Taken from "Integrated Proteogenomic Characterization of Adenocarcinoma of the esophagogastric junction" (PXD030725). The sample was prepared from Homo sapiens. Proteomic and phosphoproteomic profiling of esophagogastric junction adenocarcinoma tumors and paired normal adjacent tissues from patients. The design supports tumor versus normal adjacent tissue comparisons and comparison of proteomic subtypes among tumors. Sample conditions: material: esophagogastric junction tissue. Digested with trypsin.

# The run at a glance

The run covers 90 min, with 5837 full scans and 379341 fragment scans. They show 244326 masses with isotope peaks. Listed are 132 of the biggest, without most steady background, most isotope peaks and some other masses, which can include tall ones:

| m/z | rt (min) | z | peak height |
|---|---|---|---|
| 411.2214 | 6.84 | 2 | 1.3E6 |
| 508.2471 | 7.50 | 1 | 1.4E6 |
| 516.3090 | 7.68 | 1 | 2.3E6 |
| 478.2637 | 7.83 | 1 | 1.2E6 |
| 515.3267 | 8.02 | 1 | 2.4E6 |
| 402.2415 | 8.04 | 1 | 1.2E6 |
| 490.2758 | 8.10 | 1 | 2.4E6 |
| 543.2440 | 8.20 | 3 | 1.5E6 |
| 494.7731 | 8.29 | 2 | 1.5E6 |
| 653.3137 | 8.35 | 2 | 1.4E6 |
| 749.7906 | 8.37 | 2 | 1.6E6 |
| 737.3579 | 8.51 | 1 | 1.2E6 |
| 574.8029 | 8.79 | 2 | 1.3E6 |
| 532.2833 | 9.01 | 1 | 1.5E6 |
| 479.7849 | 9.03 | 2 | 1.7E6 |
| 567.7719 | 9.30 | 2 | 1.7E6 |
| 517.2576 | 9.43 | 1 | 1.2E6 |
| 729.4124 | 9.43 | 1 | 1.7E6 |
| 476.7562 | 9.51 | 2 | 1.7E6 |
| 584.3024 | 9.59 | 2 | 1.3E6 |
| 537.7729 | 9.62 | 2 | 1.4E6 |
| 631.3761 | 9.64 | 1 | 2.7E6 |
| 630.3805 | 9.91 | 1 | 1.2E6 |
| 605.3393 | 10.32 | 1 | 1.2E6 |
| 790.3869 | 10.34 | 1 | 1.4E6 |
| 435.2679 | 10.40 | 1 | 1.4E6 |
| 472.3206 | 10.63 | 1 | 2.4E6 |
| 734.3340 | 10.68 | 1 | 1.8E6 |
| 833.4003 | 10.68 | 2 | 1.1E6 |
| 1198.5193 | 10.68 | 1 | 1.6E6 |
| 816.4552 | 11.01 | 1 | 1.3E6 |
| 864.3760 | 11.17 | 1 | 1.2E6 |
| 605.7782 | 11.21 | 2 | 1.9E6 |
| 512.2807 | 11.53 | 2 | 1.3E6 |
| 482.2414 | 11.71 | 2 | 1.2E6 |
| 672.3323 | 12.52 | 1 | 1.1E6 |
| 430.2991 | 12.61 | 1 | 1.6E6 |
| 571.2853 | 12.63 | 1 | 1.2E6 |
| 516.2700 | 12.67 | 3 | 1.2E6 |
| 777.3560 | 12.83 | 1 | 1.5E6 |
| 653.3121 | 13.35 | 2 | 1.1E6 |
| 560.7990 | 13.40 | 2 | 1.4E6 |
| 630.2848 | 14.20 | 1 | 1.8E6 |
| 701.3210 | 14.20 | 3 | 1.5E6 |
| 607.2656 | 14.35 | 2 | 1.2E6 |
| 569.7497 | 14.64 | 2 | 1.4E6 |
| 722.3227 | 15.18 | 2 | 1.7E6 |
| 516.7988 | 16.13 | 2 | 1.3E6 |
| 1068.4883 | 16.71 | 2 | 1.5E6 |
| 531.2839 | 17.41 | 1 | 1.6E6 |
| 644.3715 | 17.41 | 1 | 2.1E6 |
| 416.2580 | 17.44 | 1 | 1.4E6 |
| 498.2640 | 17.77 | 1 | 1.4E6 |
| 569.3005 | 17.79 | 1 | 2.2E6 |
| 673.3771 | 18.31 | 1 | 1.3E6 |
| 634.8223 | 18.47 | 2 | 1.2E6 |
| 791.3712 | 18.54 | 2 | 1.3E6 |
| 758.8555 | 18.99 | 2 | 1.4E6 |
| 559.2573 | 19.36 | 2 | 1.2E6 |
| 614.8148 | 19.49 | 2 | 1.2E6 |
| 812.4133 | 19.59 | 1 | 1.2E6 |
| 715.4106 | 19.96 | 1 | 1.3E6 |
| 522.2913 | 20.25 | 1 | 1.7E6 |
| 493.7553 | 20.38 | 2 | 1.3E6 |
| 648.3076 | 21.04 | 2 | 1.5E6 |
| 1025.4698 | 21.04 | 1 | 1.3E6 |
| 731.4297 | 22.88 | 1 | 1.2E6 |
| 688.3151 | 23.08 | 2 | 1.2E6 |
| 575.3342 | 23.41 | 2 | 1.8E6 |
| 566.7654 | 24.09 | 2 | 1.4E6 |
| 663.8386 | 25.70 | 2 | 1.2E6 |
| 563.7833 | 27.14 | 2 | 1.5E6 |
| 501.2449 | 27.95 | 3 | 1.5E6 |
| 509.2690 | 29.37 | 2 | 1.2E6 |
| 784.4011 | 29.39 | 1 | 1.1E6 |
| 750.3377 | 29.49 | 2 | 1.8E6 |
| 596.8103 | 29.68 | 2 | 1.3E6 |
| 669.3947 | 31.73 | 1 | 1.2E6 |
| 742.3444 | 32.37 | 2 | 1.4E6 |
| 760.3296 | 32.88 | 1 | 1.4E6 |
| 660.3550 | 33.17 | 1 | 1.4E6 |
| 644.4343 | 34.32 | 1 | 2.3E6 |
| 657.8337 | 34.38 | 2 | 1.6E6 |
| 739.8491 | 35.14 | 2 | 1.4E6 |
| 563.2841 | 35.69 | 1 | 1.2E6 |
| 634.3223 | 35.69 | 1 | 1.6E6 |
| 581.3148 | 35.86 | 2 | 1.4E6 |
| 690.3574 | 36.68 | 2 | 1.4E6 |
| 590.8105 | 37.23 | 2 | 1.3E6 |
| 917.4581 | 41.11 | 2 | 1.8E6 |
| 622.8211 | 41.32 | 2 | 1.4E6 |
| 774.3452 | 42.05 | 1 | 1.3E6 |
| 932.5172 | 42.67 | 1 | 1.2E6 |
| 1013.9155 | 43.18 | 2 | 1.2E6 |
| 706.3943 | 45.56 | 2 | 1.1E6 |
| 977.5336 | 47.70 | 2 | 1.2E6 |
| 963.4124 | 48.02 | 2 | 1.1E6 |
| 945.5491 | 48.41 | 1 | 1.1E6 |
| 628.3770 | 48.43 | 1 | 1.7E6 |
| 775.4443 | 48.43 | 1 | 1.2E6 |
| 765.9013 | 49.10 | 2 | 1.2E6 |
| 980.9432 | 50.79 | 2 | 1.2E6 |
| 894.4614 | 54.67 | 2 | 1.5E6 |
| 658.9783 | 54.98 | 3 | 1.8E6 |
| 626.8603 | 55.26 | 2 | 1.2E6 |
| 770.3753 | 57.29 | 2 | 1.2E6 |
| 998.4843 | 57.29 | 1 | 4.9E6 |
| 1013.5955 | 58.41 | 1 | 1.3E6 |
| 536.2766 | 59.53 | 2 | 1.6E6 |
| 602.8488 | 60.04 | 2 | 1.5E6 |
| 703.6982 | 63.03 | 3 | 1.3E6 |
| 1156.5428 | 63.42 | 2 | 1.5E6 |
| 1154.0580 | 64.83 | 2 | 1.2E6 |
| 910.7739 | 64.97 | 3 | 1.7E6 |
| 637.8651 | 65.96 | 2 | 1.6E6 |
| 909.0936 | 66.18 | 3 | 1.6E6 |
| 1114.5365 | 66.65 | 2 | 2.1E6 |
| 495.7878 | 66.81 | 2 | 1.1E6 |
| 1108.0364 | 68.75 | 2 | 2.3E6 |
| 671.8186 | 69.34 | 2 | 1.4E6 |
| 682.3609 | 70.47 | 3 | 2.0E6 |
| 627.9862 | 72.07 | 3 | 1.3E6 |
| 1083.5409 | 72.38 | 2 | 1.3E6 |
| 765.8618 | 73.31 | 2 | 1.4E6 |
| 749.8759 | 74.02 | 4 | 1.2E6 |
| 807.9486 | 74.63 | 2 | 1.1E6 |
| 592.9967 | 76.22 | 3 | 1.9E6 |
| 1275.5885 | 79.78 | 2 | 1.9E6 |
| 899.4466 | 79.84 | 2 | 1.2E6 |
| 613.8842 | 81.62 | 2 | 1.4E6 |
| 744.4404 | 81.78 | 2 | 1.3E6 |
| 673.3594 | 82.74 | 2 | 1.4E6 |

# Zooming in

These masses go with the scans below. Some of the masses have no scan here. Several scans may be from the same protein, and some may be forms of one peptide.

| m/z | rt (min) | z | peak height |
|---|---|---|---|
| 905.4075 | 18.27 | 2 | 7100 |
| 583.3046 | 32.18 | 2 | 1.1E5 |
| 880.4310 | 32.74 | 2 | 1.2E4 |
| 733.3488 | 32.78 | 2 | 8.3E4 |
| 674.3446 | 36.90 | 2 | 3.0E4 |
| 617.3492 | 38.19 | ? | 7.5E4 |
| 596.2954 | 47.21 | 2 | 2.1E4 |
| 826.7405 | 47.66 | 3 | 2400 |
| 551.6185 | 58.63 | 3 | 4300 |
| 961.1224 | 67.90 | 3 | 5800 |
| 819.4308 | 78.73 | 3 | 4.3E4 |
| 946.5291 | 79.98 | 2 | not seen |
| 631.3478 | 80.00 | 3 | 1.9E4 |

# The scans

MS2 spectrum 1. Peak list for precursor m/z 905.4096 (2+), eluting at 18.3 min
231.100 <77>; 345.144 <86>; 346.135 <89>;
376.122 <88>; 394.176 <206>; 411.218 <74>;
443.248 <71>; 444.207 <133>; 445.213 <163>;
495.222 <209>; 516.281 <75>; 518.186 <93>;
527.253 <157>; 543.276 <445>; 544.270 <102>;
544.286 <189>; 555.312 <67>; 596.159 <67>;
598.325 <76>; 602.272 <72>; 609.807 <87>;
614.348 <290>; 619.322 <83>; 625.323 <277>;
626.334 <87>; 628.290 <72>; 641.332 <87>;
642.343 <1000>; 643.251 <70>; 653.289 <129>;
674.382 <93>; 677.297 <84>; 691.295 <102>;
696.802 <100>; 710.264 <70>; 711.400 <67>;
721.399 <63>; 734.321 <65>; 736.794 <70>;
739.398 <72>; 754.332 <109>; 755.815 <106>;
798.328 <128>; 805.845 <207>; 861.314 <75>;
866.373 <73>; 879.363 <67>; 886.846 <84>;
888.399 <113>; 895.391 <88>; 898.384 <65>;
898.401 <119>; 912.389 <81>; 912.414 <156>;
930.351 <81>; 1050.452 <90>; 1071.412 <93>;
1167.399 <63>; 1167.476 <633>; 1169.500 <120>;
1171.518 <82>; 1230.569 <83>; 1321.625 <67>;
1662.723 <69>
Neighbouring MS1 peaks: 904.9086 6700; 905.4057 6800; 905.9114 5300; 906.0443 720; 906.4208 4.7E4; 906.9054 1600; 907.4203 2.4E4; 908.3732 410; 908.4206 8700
What each peak is: no assignments
Likeliest peptide: unknown

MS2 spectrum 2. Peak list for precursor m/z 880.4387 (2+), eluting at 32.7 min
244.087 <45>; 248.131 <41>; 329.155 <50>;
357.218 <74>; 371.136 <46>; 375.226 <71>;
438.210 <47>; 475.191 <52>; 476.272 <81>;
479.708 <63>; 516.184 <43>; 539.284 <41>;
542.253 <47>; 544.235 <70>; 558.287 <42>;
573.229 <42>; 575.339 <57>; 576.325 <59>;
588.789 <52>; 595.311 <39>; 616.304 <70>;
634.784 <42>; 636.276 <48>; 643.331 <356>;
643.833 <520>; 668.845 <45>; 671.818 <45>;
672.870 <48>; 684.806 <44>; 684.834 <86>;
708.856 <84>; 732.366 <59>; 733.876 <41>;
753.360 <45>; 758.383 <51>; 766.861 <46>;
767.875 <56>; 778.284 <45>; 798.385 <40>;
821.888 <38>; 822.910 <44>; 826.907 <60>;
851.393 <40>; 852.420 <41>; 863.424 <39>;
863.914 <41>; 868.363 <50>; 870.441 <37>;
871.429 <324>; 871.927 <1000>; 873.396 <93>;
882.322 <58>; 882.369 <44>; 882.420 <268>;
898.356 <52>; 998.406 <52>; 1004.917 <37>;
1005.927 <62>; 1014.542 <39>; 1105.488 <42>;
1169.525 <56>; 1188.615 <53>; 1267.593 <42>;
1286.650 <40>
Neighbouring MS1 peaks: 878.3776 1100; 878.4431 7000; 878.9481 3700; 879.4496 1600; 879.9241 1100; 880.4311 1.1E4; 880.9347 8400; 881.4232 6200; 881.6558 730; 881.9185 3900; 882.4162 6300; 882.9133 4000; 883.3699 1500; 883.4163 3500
What each peak is: y3 +VEK 375.226 | y4 +T 476.272 | y5 +V 575.339 | b8 868.363 | y3-H2O 357.218 | b3-NH3 371.136 | b9-NH3 998.406 | b12-NH3 1267.593 | b13-NH3 2+ 684.834 | b14-H2O 2+ 733.876 | b15-H2O 2+ 798.385 | p-H2O 2+ 871.429 | p-NH3 2+ 871.927
Likeliest peptide: QVC(cam)AGNTHFAVVTVEK
Confidence: 0.90
Protein: Serine/threonine-protein kinase Nek9 (NEK9, Q8TD19)

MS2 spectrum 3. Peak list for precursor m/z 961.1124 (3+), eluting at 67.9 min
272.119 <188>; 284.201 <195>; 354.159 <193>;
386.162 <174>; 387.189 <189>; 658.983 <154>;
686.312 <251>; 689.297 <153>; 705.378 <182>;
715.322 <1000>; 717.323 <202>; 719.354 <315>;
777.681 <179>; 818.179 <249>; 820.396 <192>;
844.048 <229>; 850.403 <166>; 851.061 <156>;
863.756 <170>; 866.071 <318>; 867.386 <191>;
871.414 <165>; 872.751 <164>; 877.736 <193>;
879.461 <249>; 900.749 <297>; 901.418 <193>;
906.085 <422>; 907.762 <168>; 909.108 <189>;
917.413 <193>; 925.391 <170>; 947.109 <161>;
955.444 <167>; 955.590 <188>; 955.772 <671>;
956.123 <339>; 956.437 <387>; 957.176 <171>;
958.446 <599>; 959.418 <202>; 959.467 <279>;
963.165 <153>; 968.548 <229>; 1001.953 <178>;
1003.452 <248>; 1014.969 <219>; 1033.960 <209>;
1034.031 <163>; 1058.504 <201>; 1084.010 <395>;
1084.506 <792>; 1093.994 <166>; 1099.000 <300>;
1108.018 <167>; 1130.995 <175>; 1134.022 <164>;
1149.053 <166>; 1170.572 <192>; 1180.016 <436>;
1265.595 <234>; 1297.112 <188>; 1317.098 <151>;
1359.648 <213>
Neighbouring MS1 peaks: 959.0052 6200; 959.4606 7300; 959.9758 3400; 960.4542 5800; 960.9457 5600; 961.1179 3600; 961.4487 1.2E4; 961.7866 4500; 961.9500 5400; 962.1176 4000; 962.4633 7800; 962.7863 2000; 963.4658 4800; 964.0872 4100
What each peak is: y3 +TSF 354.159 | y6 +PYT 715.322 | b3 +LGL 284.201 | b16 2+ 901.418 | b19 2+ +HEV 1084.010 | b11-NH3 1170.572 | p-NH3 3+ 955.444 | b19 2+ isotope 1084.506
Likeliest peptide: LGLNQC(cam)MSGIINHEAYHEVPYTTSF
Confidence: 0.30
Not ruled out: anything else (0.70)
Protein: Serine/threonine-protein kinase Nek9 (NEK9, Q8TD19), if the peptide is right

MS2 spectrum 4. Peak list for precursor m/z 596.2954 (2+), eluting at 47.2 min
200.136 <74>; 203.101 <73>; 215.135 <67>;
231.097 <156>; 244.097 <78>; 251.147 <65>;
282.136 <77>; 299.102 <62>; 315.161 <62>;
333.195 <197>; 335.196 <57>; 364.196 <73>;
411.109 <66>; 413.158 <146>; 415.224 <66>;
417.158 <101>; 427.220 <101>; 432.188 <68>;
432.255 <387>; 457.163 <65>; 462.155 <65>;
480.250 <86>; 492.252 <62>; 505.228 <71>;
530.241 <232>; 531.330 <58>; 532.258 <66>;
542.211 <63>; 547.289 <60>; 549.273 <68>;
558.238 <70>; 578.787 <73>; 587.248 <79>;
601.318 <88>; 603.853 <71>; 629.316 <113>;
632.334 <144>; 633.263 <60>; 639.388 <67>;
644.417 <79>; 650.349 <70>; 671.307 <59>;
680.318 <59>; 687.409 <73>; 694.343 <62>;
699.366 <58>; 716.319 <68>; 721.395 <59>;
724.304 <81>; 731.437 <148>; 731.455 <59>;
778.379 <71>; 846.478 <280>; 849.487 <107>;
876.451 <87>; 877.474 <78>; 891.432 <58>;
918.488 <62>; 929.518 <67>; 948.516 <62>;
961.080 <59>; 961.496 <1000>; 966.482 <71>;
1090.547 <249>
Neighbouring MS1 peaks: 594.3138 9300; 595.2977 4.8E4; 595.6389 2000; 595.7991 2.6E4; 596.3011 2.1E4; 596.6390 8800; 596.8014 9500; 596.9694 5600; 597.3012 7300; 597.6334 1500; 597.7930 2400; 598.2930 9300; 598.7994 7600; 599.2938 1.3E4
What each peak is: y2 +WK 333.195 | y3 +V 432.255 | y4 +V 531.330 | y5 +L 644.417 | y6 +S 731.437 | y7 +D 846.478 | y8 +D 961.496 | y9 +E 1090.547 | b2 +TE 231.097 | y7-NH3 2+ 415.224 | a2 203.101
Likeliest peptide: TEDDSLVVWK
Confidence: 0.99
Protein: Serine/threonine-protein kinase Nek9 (NEK9, Q8TD19)

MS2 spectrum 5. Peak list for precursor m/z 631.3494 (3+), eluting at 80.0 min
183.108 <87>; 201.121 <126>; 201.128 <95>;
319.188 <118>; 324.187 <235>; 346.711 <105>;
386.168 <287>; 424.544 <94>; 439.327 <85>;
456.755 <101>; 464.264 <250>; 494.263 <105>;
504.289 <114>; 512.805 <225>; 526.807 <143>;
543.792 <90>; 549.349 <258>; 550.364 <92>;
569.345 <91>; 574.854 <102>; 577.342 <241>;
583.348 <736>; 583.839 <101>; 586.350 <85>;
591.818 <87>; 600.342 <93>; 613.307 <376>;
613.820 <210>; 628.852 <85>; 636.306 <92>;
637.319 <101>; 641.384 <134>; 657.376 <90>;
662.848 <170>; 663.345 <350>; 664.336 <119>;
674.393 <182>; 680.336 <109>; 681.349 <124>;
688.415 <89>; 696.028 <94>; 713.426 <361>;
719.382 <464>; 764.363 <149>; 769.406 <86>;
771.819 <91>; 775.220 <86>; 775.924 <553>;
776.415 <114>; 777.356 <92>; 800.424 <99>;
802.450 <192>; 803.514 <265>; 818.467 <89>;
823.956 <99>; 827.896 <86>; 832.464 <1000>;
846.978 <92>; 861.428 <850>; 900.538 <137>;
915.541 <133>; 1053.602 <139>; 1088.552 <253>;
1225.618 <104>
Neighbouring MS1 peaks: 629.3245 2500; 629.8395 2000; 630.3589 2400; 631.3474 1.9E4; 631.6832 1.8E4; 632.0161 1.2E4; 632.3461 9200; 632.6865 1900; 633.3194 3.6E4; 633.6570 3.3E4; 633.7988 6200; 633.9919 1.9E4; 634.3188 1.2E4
What each peak is: y3 +FGY 386.168 | y5 +HL 636.306 | y6 +Q 764.363 | y7 +P 861.428 | y9 +NL 1088.552 | y10 +H 1225.618 | y10 2+ 613.307 | y11 2+ +V 662.848 | y12 2+ +L 719.382 | y13 2+ +L 775.924 | y14 2+ +L 832.464 | y14-NH3 2+ 823.956 | b3-H2O 324.187 | b5-H2O 550.364 | b8-H2O 900.538 | b14-H2O 2+ 818.467 | b15-H2O 2+ 846.978 | a2 201.121 | int. VLLL 439.327
Likeliest peptide: EVLLLVHNLPQHLFGY
Confidence: 0.99
Protein: Cell adhesion molecule CEACAM5 (CEACAM5, P06731) (or a close relative)

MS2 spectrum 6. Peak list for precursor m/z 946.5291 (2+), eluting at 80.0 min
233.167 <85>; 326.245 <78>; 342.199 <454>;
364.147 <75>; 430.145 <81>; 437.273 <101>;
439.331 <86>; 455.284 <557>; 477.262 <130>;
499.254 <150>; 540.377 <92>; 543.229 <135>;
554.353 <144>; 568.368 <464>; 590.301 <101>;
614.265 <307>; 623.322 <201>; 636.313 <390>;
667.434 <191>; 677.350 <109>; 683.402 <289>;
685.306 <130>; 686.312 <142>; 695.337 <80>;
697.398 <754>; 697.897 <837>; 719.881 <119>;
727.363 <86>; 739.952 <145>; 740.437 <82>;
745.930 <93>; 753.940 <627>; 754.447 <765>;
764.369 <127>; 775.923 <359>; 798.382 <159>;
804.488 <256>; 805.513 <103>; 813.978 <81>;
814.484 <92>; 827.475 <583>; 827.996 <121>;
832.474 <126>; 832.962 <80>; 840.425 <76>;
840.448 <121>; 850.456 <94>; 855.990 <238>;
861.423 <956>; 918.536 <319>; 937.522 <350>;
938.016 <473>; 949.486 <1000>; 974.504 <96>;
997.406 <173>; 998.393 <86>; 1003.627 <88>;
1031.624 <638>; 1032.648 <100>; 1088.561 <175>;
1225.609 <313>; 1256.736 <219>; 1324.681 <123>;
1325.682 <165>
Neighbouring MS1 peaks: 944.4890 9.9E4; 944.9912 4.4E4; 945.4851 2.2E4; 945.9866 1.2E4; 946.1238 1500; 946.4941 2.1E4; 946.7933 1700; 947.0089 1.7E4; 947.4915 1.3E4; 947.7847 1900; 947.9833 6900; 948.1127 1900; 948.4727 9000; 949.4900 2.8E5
The same neutral mass as scan 5, at another charge and at about the same time. Recurring here: scan 5's y5, y6, y7, y9, y10, y13 2+ and y14 2+.
What each peak is: y4 499.254 | y5 +H 636.313 | y6 +Q 764.369 | y7 +P 861.423 | y8 +L 974.504 | y9 +N 1088.561 | y10 +H 1225.609 | y11 +V 1324.681 | y13 2+ +LL 775.923 | y14 2+ +L 832.474 | b3 +EVL 342.199 | b4 +L 455.284 | b5 +L 568.368 | b6 +V 667.434 | b7 +H 804.488 | b8 +N 918.536 | b9 +L 1031.624 | b11 +PQ 1256.736 | b12 2+ +H 697.398 | b13 2+ +L 753.940 | b14 2+ +F 827.475 | b15 2+ +G 855.990 | b4-H2O 437.273 | a5 540.377 | a9 1003.627 | p-H2O 2+ 937.522 | p-NH3 2+ 938.016 | int. VLL 326.245 | b12 2+ isotope 697.897 | b13 2+ isotope 754.447 | y11 isotope 1325.682
Likeliest peptide: EVLLLVHNLPQHLFGY
Confidence: 0.99
Protein: Cell adhesion molecule CEACAM5 (CEACAM5, P06731) (or a close relative)

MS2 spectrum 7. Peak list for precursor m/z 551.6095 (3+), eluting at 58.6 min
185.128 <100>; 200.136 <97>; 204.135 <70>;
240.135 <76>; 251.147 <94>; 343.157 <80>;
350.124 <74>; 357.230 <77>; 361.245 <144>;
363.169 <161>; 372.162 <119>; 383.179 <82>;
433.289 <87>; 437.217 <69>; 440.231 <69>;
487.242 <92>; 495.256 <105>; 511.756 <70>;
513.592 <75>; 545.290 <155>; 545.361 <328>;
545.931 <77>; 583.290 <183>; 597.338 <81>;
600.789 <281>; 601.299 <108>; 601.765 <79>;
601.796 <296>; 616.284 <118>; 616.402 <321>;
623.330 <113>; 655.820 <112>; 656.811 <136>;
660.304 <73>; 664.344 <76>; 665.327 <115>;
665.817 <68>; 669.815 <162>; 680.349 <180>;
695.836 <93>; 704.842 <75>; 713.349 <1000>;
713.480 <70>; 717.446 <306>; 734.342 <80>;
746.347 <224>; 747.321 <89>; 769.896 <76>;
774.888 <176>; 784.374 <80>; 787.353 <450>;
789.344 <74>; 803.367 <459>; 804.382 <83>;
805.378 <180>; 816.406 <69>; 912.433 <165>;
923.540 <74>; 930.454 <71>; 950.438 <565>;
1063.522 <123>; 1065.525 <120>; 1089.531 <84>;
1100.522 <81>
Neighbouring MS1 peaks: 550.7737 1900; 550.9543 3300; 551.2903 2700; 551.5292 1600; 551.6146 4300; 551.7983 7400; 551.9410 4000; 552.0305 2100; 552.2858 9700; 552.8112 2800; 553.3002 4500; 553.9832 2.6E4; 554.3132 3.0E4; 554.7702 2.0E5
What each peak is: y4 583.290 | y5 +Y 746.347 | y6 +G 803.367 | y7 +F 950.438 | y8 +L 1063.522 | y9 2+ +H 600.789 | y11 2+ +PQ 713.349 | y12 2+ +L 769.896 | y10-H2O 2+ 655.820 | y11-NH3 2+ 704.842 | a2 200.136 | p-NH3 3+ 545.931 | int. PQHLF 623.330 | int. PQHLFG 680.349
Likeliest peptide: NLPQHLFGYSWYK
Confidence: 0.99
Protein: Cell adhesion molecule CEACAM5 (CEACAM5, P06731) (or a close relative)

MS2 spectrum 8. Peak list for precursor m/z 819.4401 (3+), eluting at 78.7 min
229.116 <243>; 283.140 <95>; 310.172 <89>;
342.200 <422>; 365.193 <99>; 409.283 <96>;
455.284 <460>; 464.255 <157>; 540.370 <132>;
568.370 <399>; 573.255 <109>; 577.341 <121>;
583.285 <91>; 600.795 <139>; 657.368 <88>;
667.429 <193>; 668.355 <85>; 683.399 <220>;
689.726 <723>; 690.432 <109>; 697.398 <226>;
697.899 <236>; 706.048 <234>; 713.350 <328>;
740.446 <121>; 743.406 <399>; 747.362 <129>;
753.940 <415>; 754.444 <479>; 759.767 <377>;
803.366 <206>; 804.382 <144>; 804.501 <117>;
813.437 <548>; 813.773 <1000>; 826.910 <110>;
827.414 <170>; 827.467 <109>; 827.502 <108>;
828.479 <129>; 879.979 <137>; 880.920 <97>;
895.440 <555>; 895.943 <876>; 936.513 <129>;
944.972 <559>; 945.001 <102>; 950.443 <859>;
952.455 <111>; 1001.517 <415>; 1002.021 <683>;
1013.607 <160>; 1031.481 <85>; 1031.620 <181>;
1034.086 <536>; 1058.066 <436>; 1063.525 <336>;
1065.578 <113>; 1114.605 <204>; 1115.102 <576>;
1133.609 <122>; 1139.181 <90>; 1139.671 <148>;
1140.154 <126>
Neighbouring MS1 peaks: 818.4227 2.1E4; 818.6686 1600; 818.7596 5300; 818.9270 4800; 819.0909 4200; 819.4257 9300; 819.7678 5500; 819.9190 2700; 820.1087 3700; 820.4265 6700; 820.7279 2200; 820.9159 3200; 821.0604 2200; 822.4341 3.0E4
Relative to scan 6, this peptide measures about 564.25 Da heavier. The peaks in common include scan 6's b4, b5, b6, b7, b9, b12 2+, b13 2+ and b14 2+. Moved by the same mass, divided by the ion's charge: scan 6's y4 to 1063.525 (y8 here), y13 2+ to 1058.066 (y17 2+ here), y14 2+ to 1114.605 (y18 2+ here).
What each peak is: y2 +YK 310.172 | y4 +SW 583.285 | y6 +GY 803.366 | y7 +F 950.443 | y8 +L 1063.525 | y9 2+ +H 600.795 | y11 2+ +PQ 713.350 | y13 2+ +NL 826.910 | y14 2+ +H 895.440 | y15 2+ +V 944.972 | y16 2+ +L 1001.517 | y17 2+ +L 1058.066 | y18 2+ +L 1114.605 | y18 3+ 743.406 | b2 +EV 229.116 | b3 +L 342.200 | b4 +L 455.284 | b5 +L 568.370 | b6 +V 667.429 | b7 +H 804.501 | b9 +NL 1031.620 | b12 2+ +PQH 697.398 | b13 2+ +L 753.940 | b14 2+ +F 827.467 | y4-H2O 2+ 283.140 | b9-H2O 1013.607 | b18-NH3 2+ 1065.578 | a5 540.370 | p-H2O 3+ 813.437 | p-NH3 3+ 813.773 | int. HNL 365.193 | b12 2+ isotope 697.899 | b13 2+ isotope 754.444 | y13 2+ isotope 827.414 | y14 2+ isotope 895.943 | y16 2+ isotope 1002.021
Likeliest peptide: EVLLLVHNLPQHLFGYSWYK
Confidence: 0.99
Protein: Cell adhesion molecule CEACAM5 (CEACAM5, P06731) (or a close relative)

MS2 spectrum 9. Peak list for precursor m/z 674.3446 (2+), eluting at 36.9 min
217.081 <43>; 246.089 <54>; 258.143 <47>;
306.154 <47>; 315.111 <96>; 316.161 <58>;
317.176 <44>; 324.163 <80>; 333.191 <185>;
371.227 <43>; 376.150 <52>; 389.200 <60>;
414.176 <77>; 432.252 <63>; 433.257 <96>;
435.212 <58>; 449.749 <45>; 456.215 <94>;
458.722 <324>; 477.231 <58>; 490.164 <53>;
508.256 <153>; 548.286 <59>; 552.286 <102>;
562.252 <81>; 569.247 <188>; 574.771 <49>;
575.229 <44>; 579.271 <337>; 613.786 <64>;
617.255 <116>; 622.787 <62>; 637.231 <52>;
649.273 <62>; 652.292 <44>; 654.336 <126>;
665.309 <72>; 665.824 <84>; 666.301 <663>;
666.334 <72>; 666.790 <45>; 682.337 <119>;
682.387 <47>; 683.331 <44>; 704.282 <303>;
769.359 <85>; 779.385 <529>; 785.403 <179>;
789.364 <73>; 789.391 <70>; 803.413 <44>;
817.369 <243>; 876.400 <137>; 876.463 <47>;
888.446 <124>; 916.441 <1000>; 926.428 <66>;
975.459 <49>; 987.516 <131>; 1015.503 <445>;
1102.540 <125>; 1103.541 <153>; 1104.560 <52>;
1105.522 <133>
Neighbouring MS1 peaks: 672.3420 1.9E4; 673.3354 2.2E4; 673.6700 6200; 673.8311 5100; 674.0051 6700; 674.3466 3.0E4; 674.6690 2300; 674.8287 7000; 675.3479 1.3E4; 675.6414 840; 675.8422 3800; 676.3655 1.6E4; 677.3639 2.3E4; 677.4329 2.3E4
What each peak is: y2 +WK 333.191 | b5 617.255 | b6 +S 704.282 | b7 +L 817.369 | b8 +V 916.441 | b8 2+ 458.722 | b9 +V 1015.503 | b9 2+ 508.256 | y2-NH3 316.161 | a8 888.446 | a9 987.516
Likeliest peptide: RTEDDSLVVWK
Confidence: 0.98
Protein: Serine/threonine-protein kinase Nek9 (NEK9, Q8TD19)
Further peaks fit a co-eluting peptide: NMSVHLSPC(cam)FR [z=2] - b2 246.089 | b5 569.247 | y4 579.271 | y5 666.301 | b6 682.337 | y6 779.385 | y9 1102.540

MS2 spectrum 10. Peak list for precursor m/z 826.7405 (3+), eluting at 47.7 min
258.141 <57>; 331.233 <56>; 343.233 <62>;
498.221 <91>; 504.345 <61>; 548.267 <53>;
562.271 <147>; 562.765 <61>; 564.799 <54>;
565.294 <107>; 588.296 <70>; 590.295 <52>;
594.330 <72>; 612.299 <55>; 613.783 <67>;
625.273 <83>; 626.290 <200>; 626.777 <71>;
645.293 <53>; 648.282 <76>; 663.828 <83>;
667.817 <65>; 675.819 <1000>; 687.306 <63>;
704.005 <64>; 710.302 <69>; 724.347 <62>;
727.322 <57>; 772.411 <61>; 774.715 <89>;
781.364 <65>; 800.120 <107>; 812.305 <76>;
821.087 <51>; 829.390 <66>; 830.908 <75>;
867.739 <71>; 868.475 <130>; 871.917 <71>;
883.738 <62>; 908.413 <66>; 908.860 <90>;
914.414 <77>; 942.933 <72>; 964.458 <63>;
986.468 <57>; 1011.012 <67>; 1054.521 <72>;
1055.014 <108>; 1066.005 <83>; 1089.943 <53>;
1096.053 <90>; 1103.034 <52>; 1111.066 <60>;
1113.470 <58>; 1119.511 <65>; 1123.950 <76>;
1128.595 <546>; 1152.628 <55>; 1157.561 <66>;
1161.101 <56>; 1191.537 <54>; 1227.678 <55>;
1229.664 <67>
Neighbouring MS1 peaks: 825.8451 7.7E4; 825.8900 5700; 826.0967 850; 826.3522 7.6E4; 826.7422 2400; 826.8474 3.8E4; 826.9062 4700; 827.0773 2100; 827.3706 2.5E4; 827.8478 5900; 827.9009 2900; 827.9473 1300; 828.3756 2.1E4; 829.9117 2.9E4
What each peak is: y3 +LAK 331.233 | y8 868.475 | y10 +PY 1128.595 | y10 2+ 564.799 | y11 +V 1227.678 | y18 2+ 1054.521 | y19 2+ +I 1111.066 | b3 +SGI 258.141 | b11 2+ 626.290 | b12 2+ +V 675.819 | b13 2+ +P 724.347 | b19-NH3 2+ 1066.005 | b21-H2O 2+ 1157.561 | p-NH3 3+ 821.087 | y18 2+ isotope 1055.014
Likeliest peptide: SGIINHEAYHEVPYTTSFTLAK
Confidence: 0.90
Protein: Serine/threonine-protein kinase Nek9 (NEK9, Q8TD19)

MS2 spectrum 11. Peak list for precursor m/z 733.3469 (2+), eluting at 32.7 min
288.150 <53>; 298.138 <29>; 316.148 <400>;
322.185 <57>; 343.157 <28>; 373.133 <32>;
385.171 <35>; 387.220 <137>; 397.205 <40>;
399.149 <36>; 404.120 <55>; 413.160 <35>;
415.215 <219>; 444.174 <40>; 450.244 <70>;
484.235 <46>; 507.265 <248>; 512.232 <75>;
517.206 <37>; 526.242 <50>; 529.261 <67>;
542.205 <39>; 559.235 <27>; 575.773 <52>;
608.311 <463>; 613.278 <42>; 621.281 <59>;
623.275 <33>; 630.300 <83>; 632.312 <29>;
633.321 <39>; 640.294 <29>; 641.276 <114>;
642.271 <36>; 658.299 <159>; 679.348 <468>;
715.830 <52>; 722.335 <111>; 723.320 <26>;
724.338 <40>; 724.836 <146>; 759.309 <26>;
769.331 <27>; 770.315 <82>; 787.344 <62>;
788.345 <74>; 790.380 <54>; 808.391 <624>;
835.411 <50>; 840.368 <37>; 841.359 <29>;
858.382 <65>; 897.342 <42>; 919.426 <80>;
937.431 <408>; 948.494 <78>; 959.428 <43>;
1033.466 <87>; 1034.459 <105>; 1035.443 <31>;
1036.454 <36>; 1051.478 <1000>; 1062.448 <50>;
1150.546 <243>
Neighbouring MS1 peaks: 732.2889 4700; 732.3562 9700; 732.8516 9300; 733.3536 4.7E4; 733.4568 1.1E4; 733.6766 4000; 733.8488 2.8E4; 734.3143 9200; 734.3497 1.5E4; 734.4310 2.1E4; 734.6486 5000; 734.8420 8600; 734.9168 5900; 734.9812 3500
What each peak is: y2 +FR 322.185 | y3 +Q 450.244 | y4 +G 507.265 | y5 +T 608.311 | y6 +A 679.348 | y7 +E 808.391 | y8 +E 937.431 | y9 +N 1051.478 | y9 2+ 526.242 | y10 +V 1150.546 | y10 2+ 575.773 | y11 2+ +L 632.312 | b3 +SDL 316.148 | b4 +V 415.215 | b5 +N 529.261 | b6 +E 658.299 | b7 +E 787.344 | b8 +A 858.382 | b9 +T 959.428 | y7-H2O 790.380 | y8-H2O 919.426 | y9-H2O 1033.466 | y9-NH3 1034.459 | b3-H2O 298.138 | b4-H2O 397.205 | b5-NH3 512.232 | b6-H2O 640.294 | b6-NH3 641.276 | b7-H2O 769.331 | b7-NH3 770.315 | b8-H2O 840.368 | b8-NH3 841.359 | a3 288.150 | a4 387.220 | p-H2O 2+ 724.338 | p-NH3 2+ 724.836 | int. VNE 343.157 | int. NEE 373.133
Likeliest peptide: SDLVNEEATGQFR
Confidence: 0.99
Protein: Cell adhesion molecule CEACAM5 (CEACAM5, P06731)
Further peaks fit a co-eluting peptide: DQC(cam)ILITGESGSGK [z=2] - b3 404.120 | b4 517.206 | y7 621.281 | y9 835.411 | y10 948.494

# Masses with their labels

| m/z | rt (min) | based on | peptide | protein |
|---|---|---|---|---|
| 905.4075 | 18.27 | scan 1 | unlabelled | - |
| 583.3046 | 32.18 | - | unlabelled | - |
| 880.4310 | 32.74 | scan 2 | QVC(cam)AGNTHFAVVTVEK | NEK9 |
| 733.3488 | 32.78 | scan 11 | SDLVNEEATGQFR | CEACAM5 |
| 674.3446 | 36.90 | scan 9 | RTEDDSLVVWK | NEK9 |
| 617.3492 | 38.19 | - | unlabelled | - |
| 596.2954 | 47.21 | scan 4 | TEDDSLVVWK | NEK9 |
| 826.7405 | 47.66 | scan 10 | SGIINHEAYHEVPYTTSFTLAK | NEK9 |
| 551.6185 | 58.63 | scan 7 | NLPQHLFGYSWYK | CEACAM5 (or a close relative) |
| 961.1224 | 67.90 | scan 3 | LGLNQC(cam)MSGIINHEAYHEVPYTTSF (only a guess) | NEK9, if the peptide is right |
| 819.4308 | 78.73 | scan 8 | EVLLLVHNLPQHLFGYSWYK | CEACAM5 (or a close relative) |
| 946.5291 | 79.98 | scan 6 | EVLLLVHNLPQHLFGY | CEACAM5 (or a close relative) |
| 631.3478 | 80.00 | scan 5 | EVLLLVHNLPQHLFGY | CEACAM5 (or a close relative) |

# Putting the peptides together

- Scans 2, 4, 9 and 10: 4 peptides of Serine/threonine-protein kinase Nek9 (NEK9, Q8TD19). These scans cover residues 71-81, 373-388 and 571-592 of its 979 residues. Scan 3 may belong here too.
- Scans 5, 6, 7, 8 and 11: 4 peptides of Cell adhesion molecule CEACAM5 (CEACAM5, P06731). These scans cover residues 50-69 and 127-139 of its 702 residues. 3 of the peptides could also come from a close relative.